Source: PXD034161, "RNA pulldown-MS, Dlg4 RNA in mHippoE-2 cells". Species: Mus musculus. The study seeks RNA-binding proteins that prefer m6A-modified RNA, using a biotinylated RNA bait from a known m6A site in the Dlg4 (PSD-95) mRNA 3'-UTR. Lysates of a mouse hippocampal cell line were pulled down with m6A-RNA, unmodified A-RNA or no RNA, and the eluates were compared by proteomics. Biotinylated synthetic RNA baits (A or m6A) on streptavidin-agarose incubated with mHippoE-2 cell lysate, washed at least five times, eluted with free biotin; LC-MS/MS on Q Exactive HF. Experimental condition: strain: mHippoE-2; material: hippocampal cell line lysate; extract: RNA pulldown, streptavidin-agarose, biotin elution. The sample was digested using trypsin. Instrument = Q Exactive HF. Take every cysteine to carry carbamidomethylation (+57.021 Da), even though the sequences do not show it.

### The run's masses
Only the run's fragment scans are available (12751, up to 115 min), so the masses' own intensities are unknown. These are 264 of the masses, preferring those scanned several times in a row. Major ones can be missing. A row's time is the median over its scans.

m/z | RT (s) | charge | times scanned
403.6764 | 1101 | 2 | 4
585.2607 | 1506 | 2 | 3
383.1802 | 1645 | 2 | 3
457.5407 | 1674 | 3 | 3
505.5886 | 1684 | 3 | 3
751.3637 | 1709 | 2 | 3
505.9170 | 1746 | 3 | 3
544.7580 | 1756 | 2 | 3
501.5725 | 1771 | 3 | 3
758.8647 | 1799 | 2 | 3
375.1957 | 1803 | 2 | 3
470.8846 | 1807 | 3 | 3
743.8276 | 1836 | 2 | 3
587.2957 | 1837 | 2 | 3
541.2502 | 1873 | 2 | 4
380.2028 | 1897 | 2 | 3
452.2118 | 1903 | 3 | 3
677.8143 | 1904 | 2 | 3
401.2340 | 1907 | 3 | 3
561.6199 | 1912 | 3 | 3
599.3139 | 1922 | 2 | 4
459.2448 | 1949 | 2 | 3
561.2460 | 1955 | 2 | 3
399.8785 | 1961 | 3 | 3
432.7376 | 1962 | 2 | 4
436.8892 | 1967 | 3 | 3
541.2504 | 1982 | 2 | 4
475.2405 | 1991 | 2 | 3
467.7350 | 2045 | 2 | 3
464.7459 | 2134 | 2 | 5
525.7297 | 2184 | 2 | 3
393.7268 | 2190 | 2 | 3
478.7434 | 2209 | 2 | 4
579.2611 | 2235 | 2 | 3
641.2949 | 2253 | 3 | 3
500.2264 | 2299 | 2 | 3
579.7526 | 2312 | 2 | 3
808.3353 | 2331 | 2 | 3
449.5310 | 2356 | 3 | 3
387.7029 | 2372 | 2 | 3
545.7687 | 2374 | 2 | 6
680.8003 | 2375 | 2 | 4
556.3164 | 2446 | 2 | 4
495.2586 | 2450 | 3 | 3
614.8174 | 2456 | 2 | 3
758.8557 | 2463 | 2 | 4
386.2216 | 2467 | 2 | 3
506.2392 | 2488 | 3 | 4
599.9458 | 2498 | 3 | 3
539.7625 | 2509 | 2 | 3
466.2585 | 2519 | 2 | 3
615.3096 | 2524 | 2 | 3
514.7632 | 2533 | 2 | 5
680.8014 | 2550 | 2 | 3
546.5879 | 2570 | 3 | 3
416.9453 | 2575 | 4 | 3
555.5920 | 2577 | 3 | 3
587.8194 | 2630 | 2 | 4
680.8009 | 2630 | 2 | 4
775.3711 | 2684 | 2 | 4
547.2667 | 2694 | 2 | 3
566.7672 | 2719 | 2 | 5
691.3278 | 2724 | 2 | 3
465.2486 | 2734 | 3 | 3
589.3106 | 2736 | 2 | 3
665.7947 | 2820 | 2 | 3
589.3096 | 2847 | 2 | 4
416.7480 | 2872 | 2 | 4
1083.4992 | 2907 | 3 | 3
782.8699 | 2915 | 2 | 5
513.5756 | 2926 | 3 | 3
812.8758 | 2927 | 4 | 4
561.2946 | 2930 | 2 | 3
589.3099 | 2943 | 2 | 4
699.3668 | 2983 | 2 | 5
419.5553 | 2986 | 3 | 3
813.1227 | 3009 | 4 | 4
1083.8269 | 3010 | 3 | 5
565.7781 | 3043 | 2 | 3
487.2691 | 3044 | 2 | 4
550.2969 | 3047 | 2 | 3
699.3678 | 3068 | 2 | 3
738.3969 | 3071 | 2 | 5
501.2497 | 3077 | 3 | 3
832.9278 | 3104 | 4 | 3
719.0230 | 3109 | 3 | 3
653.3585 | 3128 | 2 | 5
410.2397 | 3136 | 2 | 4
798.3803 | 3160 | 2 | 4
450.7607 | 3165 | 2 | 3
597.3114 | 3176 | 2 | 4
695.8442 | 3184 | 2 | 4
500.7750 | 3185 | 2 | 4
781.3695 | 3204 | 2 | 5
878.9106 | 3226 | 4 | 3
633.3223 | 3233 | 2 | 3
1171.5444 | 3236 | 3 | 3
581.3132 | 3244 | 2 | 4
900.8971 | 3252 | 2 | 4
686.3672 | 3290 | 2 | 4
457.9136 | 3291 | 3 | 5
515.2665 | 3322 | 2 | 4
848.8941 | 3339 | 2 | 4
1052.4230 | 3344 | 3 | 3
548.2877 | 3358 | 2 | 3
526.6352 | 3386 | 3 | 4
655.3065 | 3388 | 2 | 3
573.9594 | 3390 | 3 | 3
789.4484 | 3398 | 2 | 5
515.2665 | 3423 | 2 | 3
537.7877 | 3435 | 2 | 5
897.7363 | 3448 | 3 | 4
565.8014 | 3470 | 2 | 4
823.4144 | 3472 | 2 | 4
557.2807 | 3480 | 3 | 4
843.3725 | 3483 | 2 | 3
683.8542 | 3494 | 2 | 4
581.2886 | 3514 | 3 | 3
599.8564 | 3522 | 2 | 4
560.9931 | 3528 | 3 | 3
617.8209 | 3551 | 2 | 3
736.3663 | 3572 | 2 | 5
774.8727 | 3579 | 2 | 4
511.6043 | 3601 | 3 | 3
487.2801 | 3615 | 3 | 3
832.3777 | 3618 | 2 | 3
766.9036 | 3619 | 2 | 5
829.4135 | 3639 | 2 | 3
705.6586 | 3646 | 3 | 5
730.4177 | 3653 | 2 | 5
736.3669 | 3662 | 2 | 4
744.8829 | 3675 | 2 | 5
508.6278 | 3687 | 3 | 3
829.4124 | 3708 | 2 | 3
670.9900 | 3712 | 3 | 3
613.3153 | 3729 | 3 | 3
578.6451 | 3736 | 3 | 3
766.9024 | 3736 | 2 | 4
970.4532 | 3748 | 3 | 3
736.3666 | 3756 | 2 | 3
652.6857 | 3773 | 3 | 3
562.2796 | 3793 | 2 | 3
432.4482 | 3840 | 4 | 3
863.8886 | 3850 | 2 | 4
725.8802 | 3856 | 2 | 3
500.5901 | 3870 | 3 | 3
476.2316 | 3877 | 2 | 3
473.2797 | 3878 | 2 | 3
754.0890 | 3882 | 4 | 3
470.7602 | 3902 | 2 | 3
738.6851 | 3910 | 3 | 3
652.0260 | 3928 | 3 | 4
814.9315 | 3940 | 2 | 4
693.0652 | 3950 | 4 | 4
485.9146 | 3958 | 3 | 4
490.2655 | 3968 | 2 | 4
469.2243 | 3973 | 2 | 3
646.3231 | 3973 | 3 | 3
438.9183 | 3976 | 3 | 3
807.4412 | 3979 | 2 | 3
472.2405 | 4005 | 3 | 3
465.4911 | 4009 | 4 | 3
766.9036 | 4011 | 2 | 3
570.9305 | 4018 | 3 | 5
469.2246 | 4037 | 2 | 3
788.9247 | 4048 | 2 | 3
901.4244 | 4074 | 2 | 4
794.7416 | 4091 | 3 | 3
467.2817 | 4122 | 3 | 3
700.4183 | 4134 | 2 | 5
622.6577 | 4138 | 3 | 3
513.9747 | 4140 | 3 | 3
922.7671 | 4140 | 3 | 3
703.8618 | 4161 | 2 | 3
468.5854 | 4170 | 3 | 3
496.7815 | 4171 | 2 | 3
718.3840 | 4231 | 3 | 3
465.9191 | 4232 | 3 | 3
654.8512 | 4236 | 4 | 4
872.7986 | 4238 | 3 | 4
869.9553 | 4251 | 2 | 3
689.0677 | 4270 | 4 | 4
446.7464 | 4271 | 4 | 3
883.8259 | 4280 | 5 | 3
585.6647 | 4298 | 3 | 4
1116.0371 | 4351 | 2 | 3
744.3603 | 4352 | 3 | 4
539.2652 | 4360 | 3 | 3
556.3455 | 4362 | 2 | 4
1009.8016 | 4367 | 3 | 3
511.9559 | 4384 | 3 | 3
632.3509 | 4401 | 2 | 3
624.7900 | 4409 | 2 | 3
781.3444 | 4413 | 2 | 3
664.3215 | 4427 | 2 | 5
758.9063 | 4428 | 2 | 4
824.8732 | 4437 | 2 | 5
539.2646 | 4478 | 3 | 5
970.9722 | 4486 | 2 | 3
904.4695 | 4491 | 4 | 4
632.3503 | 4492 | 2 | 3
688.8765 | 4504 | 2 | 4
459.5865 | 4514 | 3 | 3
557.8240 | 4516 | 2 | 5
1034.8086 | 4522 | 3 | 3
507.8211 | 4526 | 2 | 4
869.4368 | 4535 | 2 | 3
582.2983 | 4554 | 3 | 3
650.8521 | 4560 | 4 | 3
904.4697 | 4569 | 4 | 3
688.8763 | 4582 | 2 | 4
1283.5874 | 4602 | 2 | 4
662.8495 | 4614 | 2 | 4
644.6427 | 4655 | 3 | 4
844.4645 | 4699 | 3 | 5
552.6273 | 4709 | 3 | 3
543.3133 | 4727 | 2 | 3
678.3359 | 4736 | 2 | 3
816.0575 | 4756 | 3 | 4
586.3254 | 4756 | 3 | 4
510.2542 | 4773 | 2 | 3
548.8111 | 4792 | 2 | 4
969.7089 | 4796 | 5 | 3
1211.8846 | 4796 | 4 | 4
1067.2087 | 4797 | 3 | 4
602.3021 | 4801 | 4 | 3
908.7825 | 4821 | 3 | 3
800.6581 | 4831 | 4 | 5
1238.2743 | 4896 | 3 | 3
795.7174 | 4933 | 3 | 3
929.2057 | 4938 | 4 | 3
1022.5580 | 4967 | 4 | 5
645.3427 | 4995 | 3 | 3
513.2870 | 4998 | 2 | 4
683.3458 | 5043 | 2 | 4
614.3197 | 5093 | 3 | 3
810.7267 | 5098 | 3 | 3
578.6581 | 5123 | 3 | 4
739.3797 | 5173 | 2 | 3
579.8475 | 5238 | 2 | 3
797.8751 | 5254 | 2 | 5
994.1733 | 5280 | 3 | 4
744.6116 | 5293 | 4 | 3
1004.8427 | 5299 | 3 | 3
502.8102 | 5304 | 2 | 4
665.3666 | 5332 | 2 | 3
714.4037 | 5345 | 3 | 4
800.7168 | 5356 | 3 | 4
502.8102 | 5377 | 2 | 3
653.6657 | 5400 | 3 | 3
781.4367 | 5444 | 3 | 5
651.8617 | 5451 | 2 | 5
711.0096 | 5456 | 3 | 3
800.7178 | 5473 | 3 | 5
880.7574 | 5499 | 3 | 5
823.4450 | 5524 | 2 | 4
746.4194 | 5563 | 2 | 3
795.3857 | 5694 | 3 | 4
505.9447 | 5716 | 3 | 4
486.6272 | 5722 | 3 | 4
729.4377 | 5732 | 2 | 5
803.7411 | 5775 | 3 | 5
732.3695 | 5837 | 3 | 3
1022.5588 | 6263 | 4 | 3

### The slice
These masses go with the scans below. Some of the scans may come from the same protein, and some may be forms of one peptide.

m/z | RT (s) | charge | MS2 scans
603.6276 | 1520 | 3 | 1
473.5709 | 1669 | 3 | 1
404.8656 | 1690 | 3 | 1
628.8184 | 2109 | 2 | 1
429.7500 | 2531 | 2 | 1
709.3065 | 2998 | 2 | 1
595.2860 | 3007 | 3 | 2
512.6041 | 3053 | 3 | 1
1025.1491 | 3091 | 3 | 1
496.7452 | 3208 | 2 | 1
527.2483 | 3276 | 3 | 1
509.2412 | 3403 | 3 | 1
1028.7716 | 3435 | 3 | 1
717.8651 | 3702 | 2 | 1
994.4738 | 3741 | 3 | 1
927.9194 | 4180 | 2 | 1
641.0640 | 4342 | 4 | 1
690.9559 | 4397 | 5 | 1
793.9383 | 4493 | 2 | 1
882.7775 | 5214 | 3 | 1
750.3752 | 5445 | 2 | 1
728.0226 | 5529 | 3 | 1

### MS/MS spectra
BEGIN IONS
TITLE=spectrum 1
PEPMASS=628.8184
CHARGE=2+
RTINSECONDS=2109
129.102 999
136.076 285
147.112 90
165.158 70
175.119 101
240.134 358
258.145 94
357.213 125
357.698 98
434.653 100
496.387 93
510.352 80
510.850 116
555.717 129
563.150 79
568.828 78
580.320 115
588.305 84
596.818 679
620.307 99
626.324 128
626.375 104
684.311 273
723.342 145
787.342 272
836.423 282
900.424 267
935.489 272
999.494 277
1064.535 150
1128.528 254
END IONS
Rank 1: KEVLTNM[Oxidation]YSR (0.90)
Matched peaks: 596.818 is precursor-CH4SO²⁺, 240.134 is b2-H2O, 136.076 is imm Y, 836.423 is y7-CH4SO, 999.494 is y8, 935.489 is y8-CH4SO, 787.342 is y6, 900.424 is y7, 1128.528 is y9, 1064.535 is y9-CH4SO, 723.342 is y6-CH4SO, 357.213 is b3, 175.119 is y1, 620.307 is precursor-NH3²⁺, 258.145 is b2

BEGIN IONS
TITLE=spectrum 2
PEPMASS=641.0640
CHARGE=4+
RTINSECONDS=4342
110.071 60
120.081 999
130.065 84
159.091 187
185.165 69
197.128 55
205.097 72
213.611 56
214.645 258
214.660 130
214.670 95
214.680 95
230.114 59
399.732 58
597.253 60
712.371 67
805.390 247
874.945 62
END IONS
Rank 1: FGGDGLHEPLDWTQEEGKVTAFK (0.60)
From: Pseudouridylate synthase 1 homolog (Pus1, Q9WU56), if the peptide is right
Matched peaks: 120.081 is imm F, 805.390 is y22³⁺, 159.091 is imm W, 205.097 is b2, 712.371 is y12²⁺, 874.945 is y15²⁺, 110.071 is imm H, 230.114 is int. TQ

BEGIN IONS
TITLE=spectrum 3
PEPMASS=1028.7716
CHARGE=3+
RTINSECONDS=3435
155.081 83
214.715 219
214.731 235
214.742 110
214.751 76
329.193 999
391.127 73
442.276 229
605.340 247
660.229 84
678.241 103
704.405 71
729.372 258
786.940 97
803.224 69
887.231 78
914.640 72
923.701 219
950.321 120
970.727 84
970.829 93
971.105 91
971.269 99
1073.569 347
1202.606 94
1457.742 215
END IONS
Rank 1: TCETGEPM[Oxidation]EAETCDPGTEGPSQVYLPGR (0.90)
From: Glutamate-rich WD repeat-containing protein 1 (Grwd1, Q810D6)
Matched peaks: 329.193 is y3, 1073.569 is y10, 729.372 is y14²⁺, 605.340 is y5, 442.276 is y4, 1457.742 is y14, 678.241 is b6, 1202.606 is y11, 660.229 is b6-H2O, 155.081 is int. PG, 391.127 is b3, 704.405 is y6

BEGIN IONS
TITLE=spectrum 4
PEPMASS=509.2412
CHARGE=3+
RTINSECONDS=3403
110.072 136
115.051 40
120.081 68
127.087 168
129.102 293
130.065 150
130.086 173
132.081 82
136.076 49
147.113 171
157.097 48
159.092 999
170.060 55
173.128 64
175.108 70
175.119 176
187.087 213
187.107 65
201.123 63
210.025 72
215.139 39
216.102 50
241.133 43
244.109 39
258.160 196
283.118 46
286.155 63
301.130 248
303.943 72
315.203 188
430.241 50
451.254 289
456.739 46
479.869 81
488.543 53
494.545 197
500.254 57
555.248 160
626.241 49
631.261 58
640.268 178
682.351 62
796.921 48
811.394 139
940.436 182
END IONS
Rank 1: GGWVWEETEHPAK (0.99)
From: Pseudouridylate synthase 1 homolog (Pus1, Q9WU56)
Matched peaks: 159.092 is imm W, 129.102 is y1-H2O, 301.130 is b3, 258.160 is int. WV-CO, 315.203 is y3, 940.436 is y8, 130.086 is y1-NH3, 147.113 is y1, 555.248 is y9-NH3²⁺, 811.394 is y7, 110.072 is imm H, 286.155 is int. WV, 201.123 is y2-NH3, 682.351 is y6, 283.118 is b3-H2O, 115.051 is b2, 244.109 is int. GW

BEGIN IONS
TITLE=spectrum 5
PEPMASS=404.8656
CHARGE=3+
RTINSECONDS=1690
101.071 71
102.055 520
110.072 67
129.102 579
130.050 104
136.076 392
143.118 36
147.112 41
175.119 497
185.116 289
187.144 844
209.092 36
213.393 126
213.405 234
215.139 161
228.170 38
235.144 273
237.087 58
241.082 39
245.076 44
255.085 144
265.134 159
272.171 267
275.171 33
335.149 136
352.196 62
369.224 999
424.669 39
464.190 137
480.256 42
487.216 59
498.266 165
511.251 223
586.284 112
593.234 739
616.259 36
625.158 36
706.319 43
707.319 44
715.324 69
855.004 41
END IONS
Rank 1: VKGGEDEEPPR (0.98)
From: Pseudouridylate synthase 1 homolog (Pus1, Q9WU56)
Matched peaks: 369.224 is y3, 102.055 is imm E, 175.119 is y1, 185.116 is y3²⁺, 272.171 is y2, 498.266 is y4, 586.284 is b6, 715.324 is b7, 352.196 is y3-NH3, 480.256 is y4-H2O, 228.170 is b2

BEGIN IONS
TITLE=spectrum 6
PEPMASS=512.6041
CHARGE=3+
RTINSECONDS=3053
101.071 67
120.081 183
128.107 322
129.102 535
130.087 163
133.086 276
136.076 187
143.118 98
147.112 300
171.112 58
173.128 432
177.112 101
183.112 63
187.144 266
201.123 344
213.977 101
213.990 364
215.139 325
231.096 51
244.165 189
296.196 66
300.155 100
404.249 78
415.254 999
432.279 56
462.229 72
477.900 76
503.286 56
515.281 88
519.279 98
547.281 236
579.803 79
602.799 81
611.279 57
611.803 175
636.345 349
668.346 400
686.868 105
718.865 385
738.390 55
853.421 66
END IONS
Rank 1: VTLEGLKM[Oxidation]EN[Deamidated]GSLK (0.98)
From: Cytospin-B (Specc1, Q5SXY1)
Matched peaks: 129.102 is y1-H2O, 173.128 is a2, 668.346 is y12²⁺, 718.865 is y13²⁺, 636.345 is y12-CH4SO²⁺, 201.123 is b2, 147.112 is y1, 547.281 is y10²⁺, 611.803 is y11²⁺, 130.087 is y1-NH3, 686.868 is y13-CH4SO²⁺, 300.155 is int. LEG, 519.279 is y5, 515.281 is y10-CH4SO²⁺, 602.799 is y11-H2O²⁺, 579.803 is y11-CH4SO²⁺, 404.249 is y4, 462.229 is y8²⁺, 296.196 is b3-H2O, 183.112 is b2-H2O

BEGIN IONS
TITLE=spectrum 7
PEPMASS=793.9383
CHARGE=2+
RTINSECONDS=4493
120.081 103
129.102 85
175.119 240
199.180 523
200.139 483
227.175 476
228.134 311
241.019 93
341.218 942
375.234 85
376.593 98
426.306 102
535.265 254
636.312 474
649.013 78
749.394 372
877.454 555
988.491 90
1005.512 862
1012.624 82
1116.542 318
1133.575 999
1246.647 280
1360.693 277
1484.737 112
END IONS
Rank 1: LLNIQQQLTCSLR (0.99)
From: Cytospin-B (Specc1, Q5SXY1)
Matched peaks: 1133.575 is y9, 341.218 is b3, 1005.512 is y8, 877.454 is y7, 199.180 is a2, 200.139 is int. LN-CO, 227.175 is b2, 636.312 is y5, 749.394 is y6, 1116.542 is y9-NH3, 228.134 is int. LN, 1246.647 is y10, 1360.693 is y11, 535.265 is y4, 175.119 is y1, 988.491 is y8-NH3, 375.234 is y3

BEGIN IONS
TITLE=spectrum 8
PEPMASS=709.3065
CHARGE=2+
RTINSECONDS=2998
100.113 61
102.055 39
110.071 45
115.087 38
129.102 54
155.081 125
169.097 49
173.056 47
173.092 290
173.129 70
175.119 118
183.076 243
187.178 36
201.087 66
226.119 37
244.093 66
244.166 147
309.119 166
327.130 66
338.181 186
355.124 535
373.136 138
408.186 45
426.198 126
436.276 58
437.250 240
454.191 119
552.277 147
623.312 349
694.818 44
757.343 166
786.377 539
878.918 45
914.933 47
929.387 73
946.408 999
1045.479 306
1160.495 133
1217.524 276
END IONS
Rank 1: EAGDVCYADVYR (0.99)
From: Serine/arginine-rich splicing factor 1 (Srsf1, Q6PDM2)
Matched peaks: 946.408 is y7, 786.377 is y6, 355.124 is b4-H2O, 623.312 is y5, 1045.479 is y8, 173.092 is a2, 1217.524 is y10, 183.076 is b2-H2O, 437.250 is y3, 338.181 is y2, 552.277 is y4, 373.136 is b4, 1160.495 is y9, 454.191 is b5-H2O, 175.119 is y1, 929.387 is y7-NH3, 201.087 is b2, 244.093 is int. AGD, 173.056 is int. GD, 102.055 is a1

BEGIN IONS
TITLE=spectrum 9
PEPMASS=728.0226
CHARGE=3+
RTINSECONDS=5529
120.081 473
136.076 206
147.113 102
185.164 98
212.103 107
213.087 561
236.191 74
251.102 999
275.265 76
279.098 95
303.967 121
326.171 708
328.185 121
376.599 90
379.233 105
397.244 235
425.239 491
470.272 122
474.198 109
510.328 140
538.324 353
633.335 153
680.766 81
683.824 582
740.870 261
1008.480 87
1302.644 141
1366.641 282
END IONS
Rank 1: DYPDLVLPNFDM[Oxidation]LYSHVK (0.90)
From: Exportin-5 (Xpo5, Q924C1)
Matched peaks: 251.102 is a2, 326.171 is int. PDL, 683.824 is y11²⁺, 213.087 is int. PD, 425.239 is int. PDLV, 120.081 is imm F, 538.324 is int. PDLVL, 1366.641 is y11, 136.076 is imm Y, 633.335 is y5, 1302.644 is y11-CH4SO, 470.272 is y4, 328.185 is int. DLV, 474.198 is int. PNFD, 212.103 is int. PN, 147.113 is y1, 279.098 is b2, 1008.480 is y8

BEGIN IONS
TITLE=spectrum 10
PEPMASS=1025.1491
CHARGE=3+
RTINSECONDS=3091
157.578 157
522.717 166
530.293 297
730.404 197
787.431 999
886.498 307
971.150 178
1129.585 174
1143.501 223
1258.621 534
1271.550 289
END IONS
Rank 1: GTGGNQREDEVQAGDTTVEDQVGTVASGPAK (0.90)
From: Leucine-rich repeat flightless-interacting protein 1 (Lrrfip1, Q3UZ39)
Matched peaks: 787.431 is y9, 1258.621 is y13, 886.498 is y10, 530.293 is y6, 1271.550 is b12, 1143.501 is b11, 730.404 is y8, 1129.585 is y12, 522.717 is b10²⁺

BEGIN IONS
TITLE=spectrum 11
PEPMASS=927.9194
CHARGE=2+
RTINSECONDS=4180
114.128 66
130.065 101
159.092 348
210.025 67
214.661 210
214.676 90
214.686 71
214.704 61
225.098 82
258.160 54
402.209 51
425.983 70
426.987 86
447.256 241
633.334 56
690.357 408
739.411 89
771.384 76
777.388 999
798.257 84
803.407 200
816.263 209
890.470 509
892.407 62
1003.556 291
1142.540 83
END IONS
Rank 1: M[Oxidation]EM[Oxidation]EQVNALCEELVK (0.60)
From: Exportin-5 (Xpo5, Q924C1), if the peptide is right
Matched peaks: 777.388 is y6, 890.470 is y7

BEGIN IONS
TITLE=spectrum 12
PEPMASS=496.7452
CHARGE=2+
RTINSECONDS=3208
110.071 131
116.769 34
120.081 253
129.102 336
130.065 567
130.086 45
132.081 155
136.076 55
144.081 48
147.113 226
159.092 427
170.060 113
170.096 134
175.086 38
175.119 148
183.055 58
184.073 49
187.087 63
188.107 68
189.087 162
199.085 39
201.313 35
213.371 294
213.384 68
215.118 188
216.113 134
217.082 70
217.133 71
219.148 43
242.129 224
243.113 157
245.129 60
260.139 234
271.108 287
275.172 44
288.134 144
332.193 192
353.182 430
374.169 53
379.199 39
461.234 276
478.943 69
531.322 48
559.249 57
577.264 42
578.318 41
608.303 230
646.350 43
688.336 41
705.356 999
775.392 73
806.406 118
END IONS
Rank 1: WTPFEGQK (0.99)
From: Multifunctional protein CAD (Cad, B2RQC6)
Matched peaks: 705.356 is y6, 353.182 is y6²⁺, 159.092 is imm W, 129.102 is y1-H2O, 461.234 is y4, 120.081 is imm F, 260.139 is a2, 608.303 is y5, 147.113 is y1, 332.193 is y3, 288.134 is b2, 806.406 is y7, 217.133 is int. PF-CO, 245.129 is int. PF, 559.249 is int. PFEGQ, 374.169 is int. PFE, 130.086 is y1-NH3, 275.172 is y2

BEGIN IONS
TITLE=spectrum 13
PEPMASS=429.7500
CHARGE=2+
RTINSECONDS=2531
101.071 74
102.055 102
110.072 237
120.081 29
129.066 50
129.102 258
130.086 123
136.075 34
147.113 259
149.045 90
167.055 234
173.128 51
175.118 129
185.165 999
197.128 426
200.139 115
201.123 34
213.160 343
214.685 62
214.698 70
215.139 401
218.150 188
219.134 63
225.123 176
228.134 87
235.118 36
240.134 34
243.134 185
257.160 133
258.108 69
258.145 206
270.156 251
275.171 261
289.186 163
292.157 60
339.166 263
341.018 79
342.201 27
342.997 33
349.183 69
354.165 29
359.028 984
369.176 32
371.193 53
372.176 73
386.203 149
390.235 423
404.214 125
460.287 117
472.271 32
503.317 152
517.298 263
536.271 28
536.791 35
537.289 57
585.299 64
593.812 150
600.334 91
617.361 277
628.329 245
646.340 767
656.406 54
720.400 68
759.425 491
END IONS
Rank 1: VLELEQK (0.99)
From: Cytospin-B (Specc1, Q5SXY1)
Matched peaks: 185.165 is a2, 646.340 is y5, 759.425 is y6, 213.160 is b2, 517.298 is y4, 275.171 is y2, 147.113 is y1, 129.102 is y1-H2O, 628.329 is y5-H2O, 258.145 is y2-NH3, 386.203 is y3-H2O, 257.160 is y2-H2O, 404.214 is y3, 130.086 is y1-NH3, 102.055 is imm E, 101.071 is imm Q, 372.176 is int. ELE, 371.193 is int. LEQ, 354.165 is int. ELE-H2O, 342.201 is b3

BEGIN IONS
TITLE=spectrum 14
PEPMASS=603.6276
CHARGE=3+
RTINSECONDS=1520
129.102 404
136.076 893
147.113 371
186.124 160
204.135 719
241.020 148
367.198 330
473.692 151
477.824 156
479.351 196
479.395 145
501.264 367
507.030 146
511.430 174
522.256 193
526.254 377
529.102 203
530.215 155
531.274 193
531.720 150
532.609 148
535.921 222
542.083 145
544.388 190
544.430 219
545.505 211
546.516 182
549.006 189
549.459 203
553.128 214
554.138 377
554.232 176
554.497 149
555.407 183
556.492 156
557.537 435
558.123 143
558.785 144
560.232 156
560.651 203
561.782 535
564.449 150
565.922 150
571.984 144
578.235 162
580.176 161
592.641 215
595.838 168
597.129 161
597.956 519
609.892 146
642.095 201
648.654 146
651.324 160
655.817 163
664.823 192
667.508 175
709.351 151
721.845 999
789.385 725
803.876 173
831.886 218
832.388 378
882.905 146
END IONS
Rank 1: not identified

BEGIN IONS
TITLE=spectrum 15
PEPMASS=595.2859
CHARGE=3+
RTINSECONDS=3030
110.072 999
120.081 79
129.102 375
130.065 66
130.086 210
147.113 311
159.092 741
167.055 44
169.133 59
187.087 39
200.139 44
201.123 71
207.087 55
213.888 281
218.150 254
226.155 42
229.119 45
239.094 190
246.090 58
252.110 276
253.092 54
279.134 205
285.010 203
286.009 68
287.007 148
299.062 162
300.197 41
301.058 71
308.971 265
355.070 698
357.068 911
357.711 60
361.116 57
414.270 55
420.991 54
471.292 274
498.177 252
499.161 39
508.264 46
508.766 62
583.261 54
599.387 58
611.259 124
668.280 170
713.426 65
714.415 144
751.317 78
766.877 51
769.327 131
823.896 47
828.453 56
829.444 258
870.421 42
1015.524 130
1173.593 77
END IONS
Rank 1: none found

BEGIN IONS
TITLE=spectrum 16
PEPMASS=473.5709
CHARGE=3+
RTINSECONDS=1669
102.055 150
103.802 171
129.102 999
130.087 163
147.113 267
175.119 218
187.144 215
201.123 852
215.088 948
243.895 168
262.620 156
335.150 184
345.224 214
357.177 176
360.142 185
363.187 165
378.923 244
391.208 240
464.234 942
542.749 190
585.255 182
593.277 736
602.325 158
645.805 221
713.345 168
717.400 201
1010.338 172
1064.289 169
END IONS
Rank 1: KPKEDDLETSEK (0.99)
From: A-kinase anchor protein 12 (Akap12, Q9WTQ5)
Matched peaks: 129.102 is y1-H2O, 464.234 is y4, 593.277 is y5, 147.113 is y1, 645.805 is y11²⁺, 585.255 is int. PKEDD, 357.177 is b6²⁺, 713.345 is b6, 363.187 is y3, 130.087 is y1-NH3, 102.055 is imm E

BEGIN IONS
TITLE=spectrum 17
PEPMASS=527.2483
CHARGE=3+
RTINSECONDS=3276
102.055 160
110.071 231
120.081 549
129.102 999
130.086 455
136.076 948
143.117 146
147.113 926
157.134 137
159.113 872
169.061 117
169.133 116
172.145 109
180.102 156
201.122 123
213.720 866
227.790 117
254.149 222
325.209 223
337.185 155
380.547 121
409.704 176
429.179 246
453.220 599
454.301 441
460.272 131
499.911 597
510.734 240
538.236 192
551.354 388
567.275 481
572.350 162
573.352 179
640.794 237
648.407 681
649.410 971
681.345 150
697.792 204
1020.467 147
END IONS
Rank 1: EGLM[Oxidation]LDSHEELYK (0.99)
From: Cytoplasmic dynein 1 heavy chain 1 (Dync1h1, Q9JHU4)
Matched peaks: 129.102 is y1-H2O, 136.076 is imm Y, 147.113 is y1, 453.220 is y7²⁺, 567.275 is y9²⁺, 130.086 is y1-NH3, 429.179 is b4-H2O, 510.734 is y8²⁺, 640.794 is y10²⁺, 110.071 is imm H, 409.704 is y6²⁺, 102.055 is a1, 681.345 is y5, 1020.467 is y8, 169.061 is b2-H2O

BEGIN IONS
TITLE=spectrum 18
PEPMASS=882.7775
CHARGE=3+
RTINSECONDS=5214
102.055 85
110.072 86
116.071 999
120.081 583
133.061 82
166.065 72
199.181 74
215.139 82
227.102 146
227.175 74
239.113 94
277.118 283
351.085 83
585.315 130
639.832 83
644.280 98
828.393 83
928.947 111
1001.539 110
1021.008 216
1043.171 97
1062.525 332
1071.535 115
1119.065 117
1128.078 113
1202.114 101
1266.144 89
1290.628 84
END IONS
Rank 1: KPKPM[Oxidation]LETEVLDSEEGGLATIFEP (0.90)
From: Exportin-5 (Xpo5, Q924C1)
Matched peaks: 116.071 is y1, 120.081 is imm F, 1062.525 is b20-H2O²⁺, 277.118 is int. FE, 1021.008 is b19²⁺, 227.102 is y2-H2O, 585.315 is b10²⁺, 1119.065 is b21-H2O²⁺, 1071.535 is b20²⁺, 1128.078 is b21²⁺, 928.947 is b17²⁺, 1266.144 is b23²⁺, 102.055 is imm E, 215.139 is int. TI

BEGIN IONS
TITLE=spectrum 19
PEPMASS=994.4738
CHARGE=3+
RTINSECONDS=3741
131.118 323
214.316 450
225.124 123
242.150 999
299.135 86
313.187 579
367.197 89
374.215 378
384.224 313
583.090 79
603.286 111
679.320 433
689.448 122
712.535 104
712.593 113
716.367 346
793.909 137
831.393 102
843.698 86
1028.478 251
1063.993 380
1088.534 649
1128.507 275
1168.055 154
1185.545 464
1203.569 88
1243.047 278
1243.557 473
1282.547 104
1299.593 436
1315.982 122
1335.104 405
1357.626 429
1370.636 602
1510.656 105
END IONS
Rank 1: unknown

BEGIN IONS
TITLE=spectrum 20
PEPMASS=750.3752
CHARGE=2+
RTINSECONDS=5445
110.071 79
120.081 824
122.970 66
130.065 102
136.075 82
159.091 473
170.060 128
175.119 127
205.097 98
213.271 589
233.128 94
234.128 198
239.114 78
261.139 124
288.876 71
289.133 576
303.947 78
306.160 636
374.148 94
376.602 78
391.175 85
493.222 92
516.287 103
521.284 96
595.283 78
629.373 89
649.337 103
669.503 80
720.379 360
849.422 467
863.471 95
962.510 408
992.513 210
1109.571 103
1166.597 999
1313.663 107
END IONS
Rank 1: WFGFLEAQQAFR (0.99)
From: Bifunctional glutamate/proline--tRNA ligase (Eprs1, Q8CGC7)
Matched peaks: 1166.597 is y10, 120.081 is imm F, 306.160 is a2, 159.091 is imm W, 849.422 is y7, 962.510 is y8, 720.379 is y6, 175.119 is y1, 1313.663 is y11, 1109.571 is y9, 649.337 is y5, 205.097 is int. FG, 521.284 is y4, 391.175 is b3

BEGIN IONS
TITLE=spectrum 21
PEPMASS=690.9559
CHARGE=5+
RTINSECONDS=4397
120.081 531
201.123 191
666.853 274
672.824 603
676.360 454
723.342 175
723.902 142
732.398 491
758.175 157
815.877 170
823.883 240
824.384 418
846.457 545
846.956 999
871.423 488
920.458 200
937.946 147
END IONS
Rank 1: KRPSAEHSLSIGSLLDISNTPESSIHYGETPK (0.60)
From: Protein ECT2 (Ect2, Q07139), if the peptide is right
Matched peaks: 846.956 is b16²⁺ M+1, 672.824 is y12²⁺, 846.457 is b16²⁺, 732.398 is b14²⁺, 871.423 is y16-H2O²⁺, 824.384 is y15²⁺ M+1, 666.853 is b13-H2O²⁺, 823.883 is y15²⁺, 201.123 is int. SL, 723.342 is y13²⁺, 937.946 is y17²⁺

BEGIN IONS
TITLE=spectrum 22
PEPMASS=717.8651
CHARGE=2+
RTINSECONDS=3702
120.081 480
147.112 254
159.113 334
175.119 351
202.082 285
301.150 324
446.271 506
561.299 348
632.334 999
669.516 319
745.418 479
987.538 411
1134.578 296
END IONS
Rank 1: NSVM[Oxidation]ELIAN[Deamidated]GTLR (0.99)
From: Exportin-5 (Xpo5, Q924C1)
Matched peaks: 632.334 is y6, 446.271 is y4, 745.418 is y7, 987.538 is y9, 175.119 is y1, 561.299 is y5, 301.150 is b3, 1134.578 is y10, 202.082 is b2

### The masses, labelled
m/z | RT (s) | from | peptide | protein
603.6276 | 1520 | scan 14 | unassigned | -
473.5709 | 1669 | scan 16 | KPKEDDLETSEK | Akap12
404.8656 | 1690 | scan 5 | VKGGEDEEPPR | Pus1
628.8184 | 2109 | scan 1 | KEVLTNM[Oxidation]YSR | -
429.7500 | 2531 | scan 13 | VLELEQK | Specc1
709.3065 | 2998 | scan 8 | EAGDVCYADVYR | Srsf1
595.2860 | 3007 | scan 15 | unassigned | -
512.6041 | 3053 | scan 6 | VTLEGLKM[Oxidation]EN[Deamidated]GSLK | Specc1
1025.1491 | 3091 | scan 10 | GTGGNQREDEVQAGDTTVEDQVGTVASGPAK | Lrrfip1
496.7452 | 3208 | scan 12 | WTPFEGQK | Cad
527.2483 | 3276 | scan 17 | EGLM[Oxidation]LDSHEELYK | Dync1h1
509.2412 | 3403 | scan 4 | GGWVWEETEHPAK | Pus1
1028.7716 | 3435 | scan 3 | TCETGEPM[Oxidation]EAETCDPGTEGPSQVYLPGR | Grwd1
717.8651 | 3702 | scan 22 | NSVM[Oxidation]ELIAN[Deamidated]GTLR | Xpo5
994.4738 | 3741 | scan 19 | unassigned | -
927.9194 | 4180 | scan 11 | M[Oxidation]EM[Oxidation]EQVNALCEELVK (uncertain) | Xpo5, if the peptide is right
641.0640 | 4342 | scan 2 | FGGDGLHEPLDWTQEEGKVTAFK (uncertain) | Pus1, if the peptide is right
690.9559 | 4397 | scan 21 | KRPSAEHSLSIGSLLDISNTPESSIHYGETPK (uncertain) | Ect2, if the peptide is right
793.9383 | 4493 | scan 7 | LLNIQQQLTCSLR | Specc1
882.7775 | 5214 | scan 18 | KPKPM[Oxidation]LETEVLDSEEGGLATIFEP | Xpo5
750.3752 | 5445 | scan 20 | WFGFLEAQQAFR | Eprs1
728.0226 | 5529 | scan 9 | DYPDLVLPNFDM[Oxidation]LYSHVK | Xpo5

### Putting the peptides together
- Scans 4 and 5: 2 peptides of Pseudouridylate synthase 1 homolog (Pus1, Q9WU56). These scans cover residues 51-63 and 65-75 of its 423 residues. Scan 2 may belong here too.
- Scans 6, 7 and 13: 3 peptides of Cytospin-B (Specc1, Q5SXY1). These scans cover residues 462-468, 483-495 and 541-554 of its 1067 residues.
- Scans 9, 18 and 22: 3 peptides of Exportin-5 (Xpo5, Q924C1). These scans cover residues 92-104, 614-631 and 1181-1204 of its 1204 residues. Scan 11 may belong here too.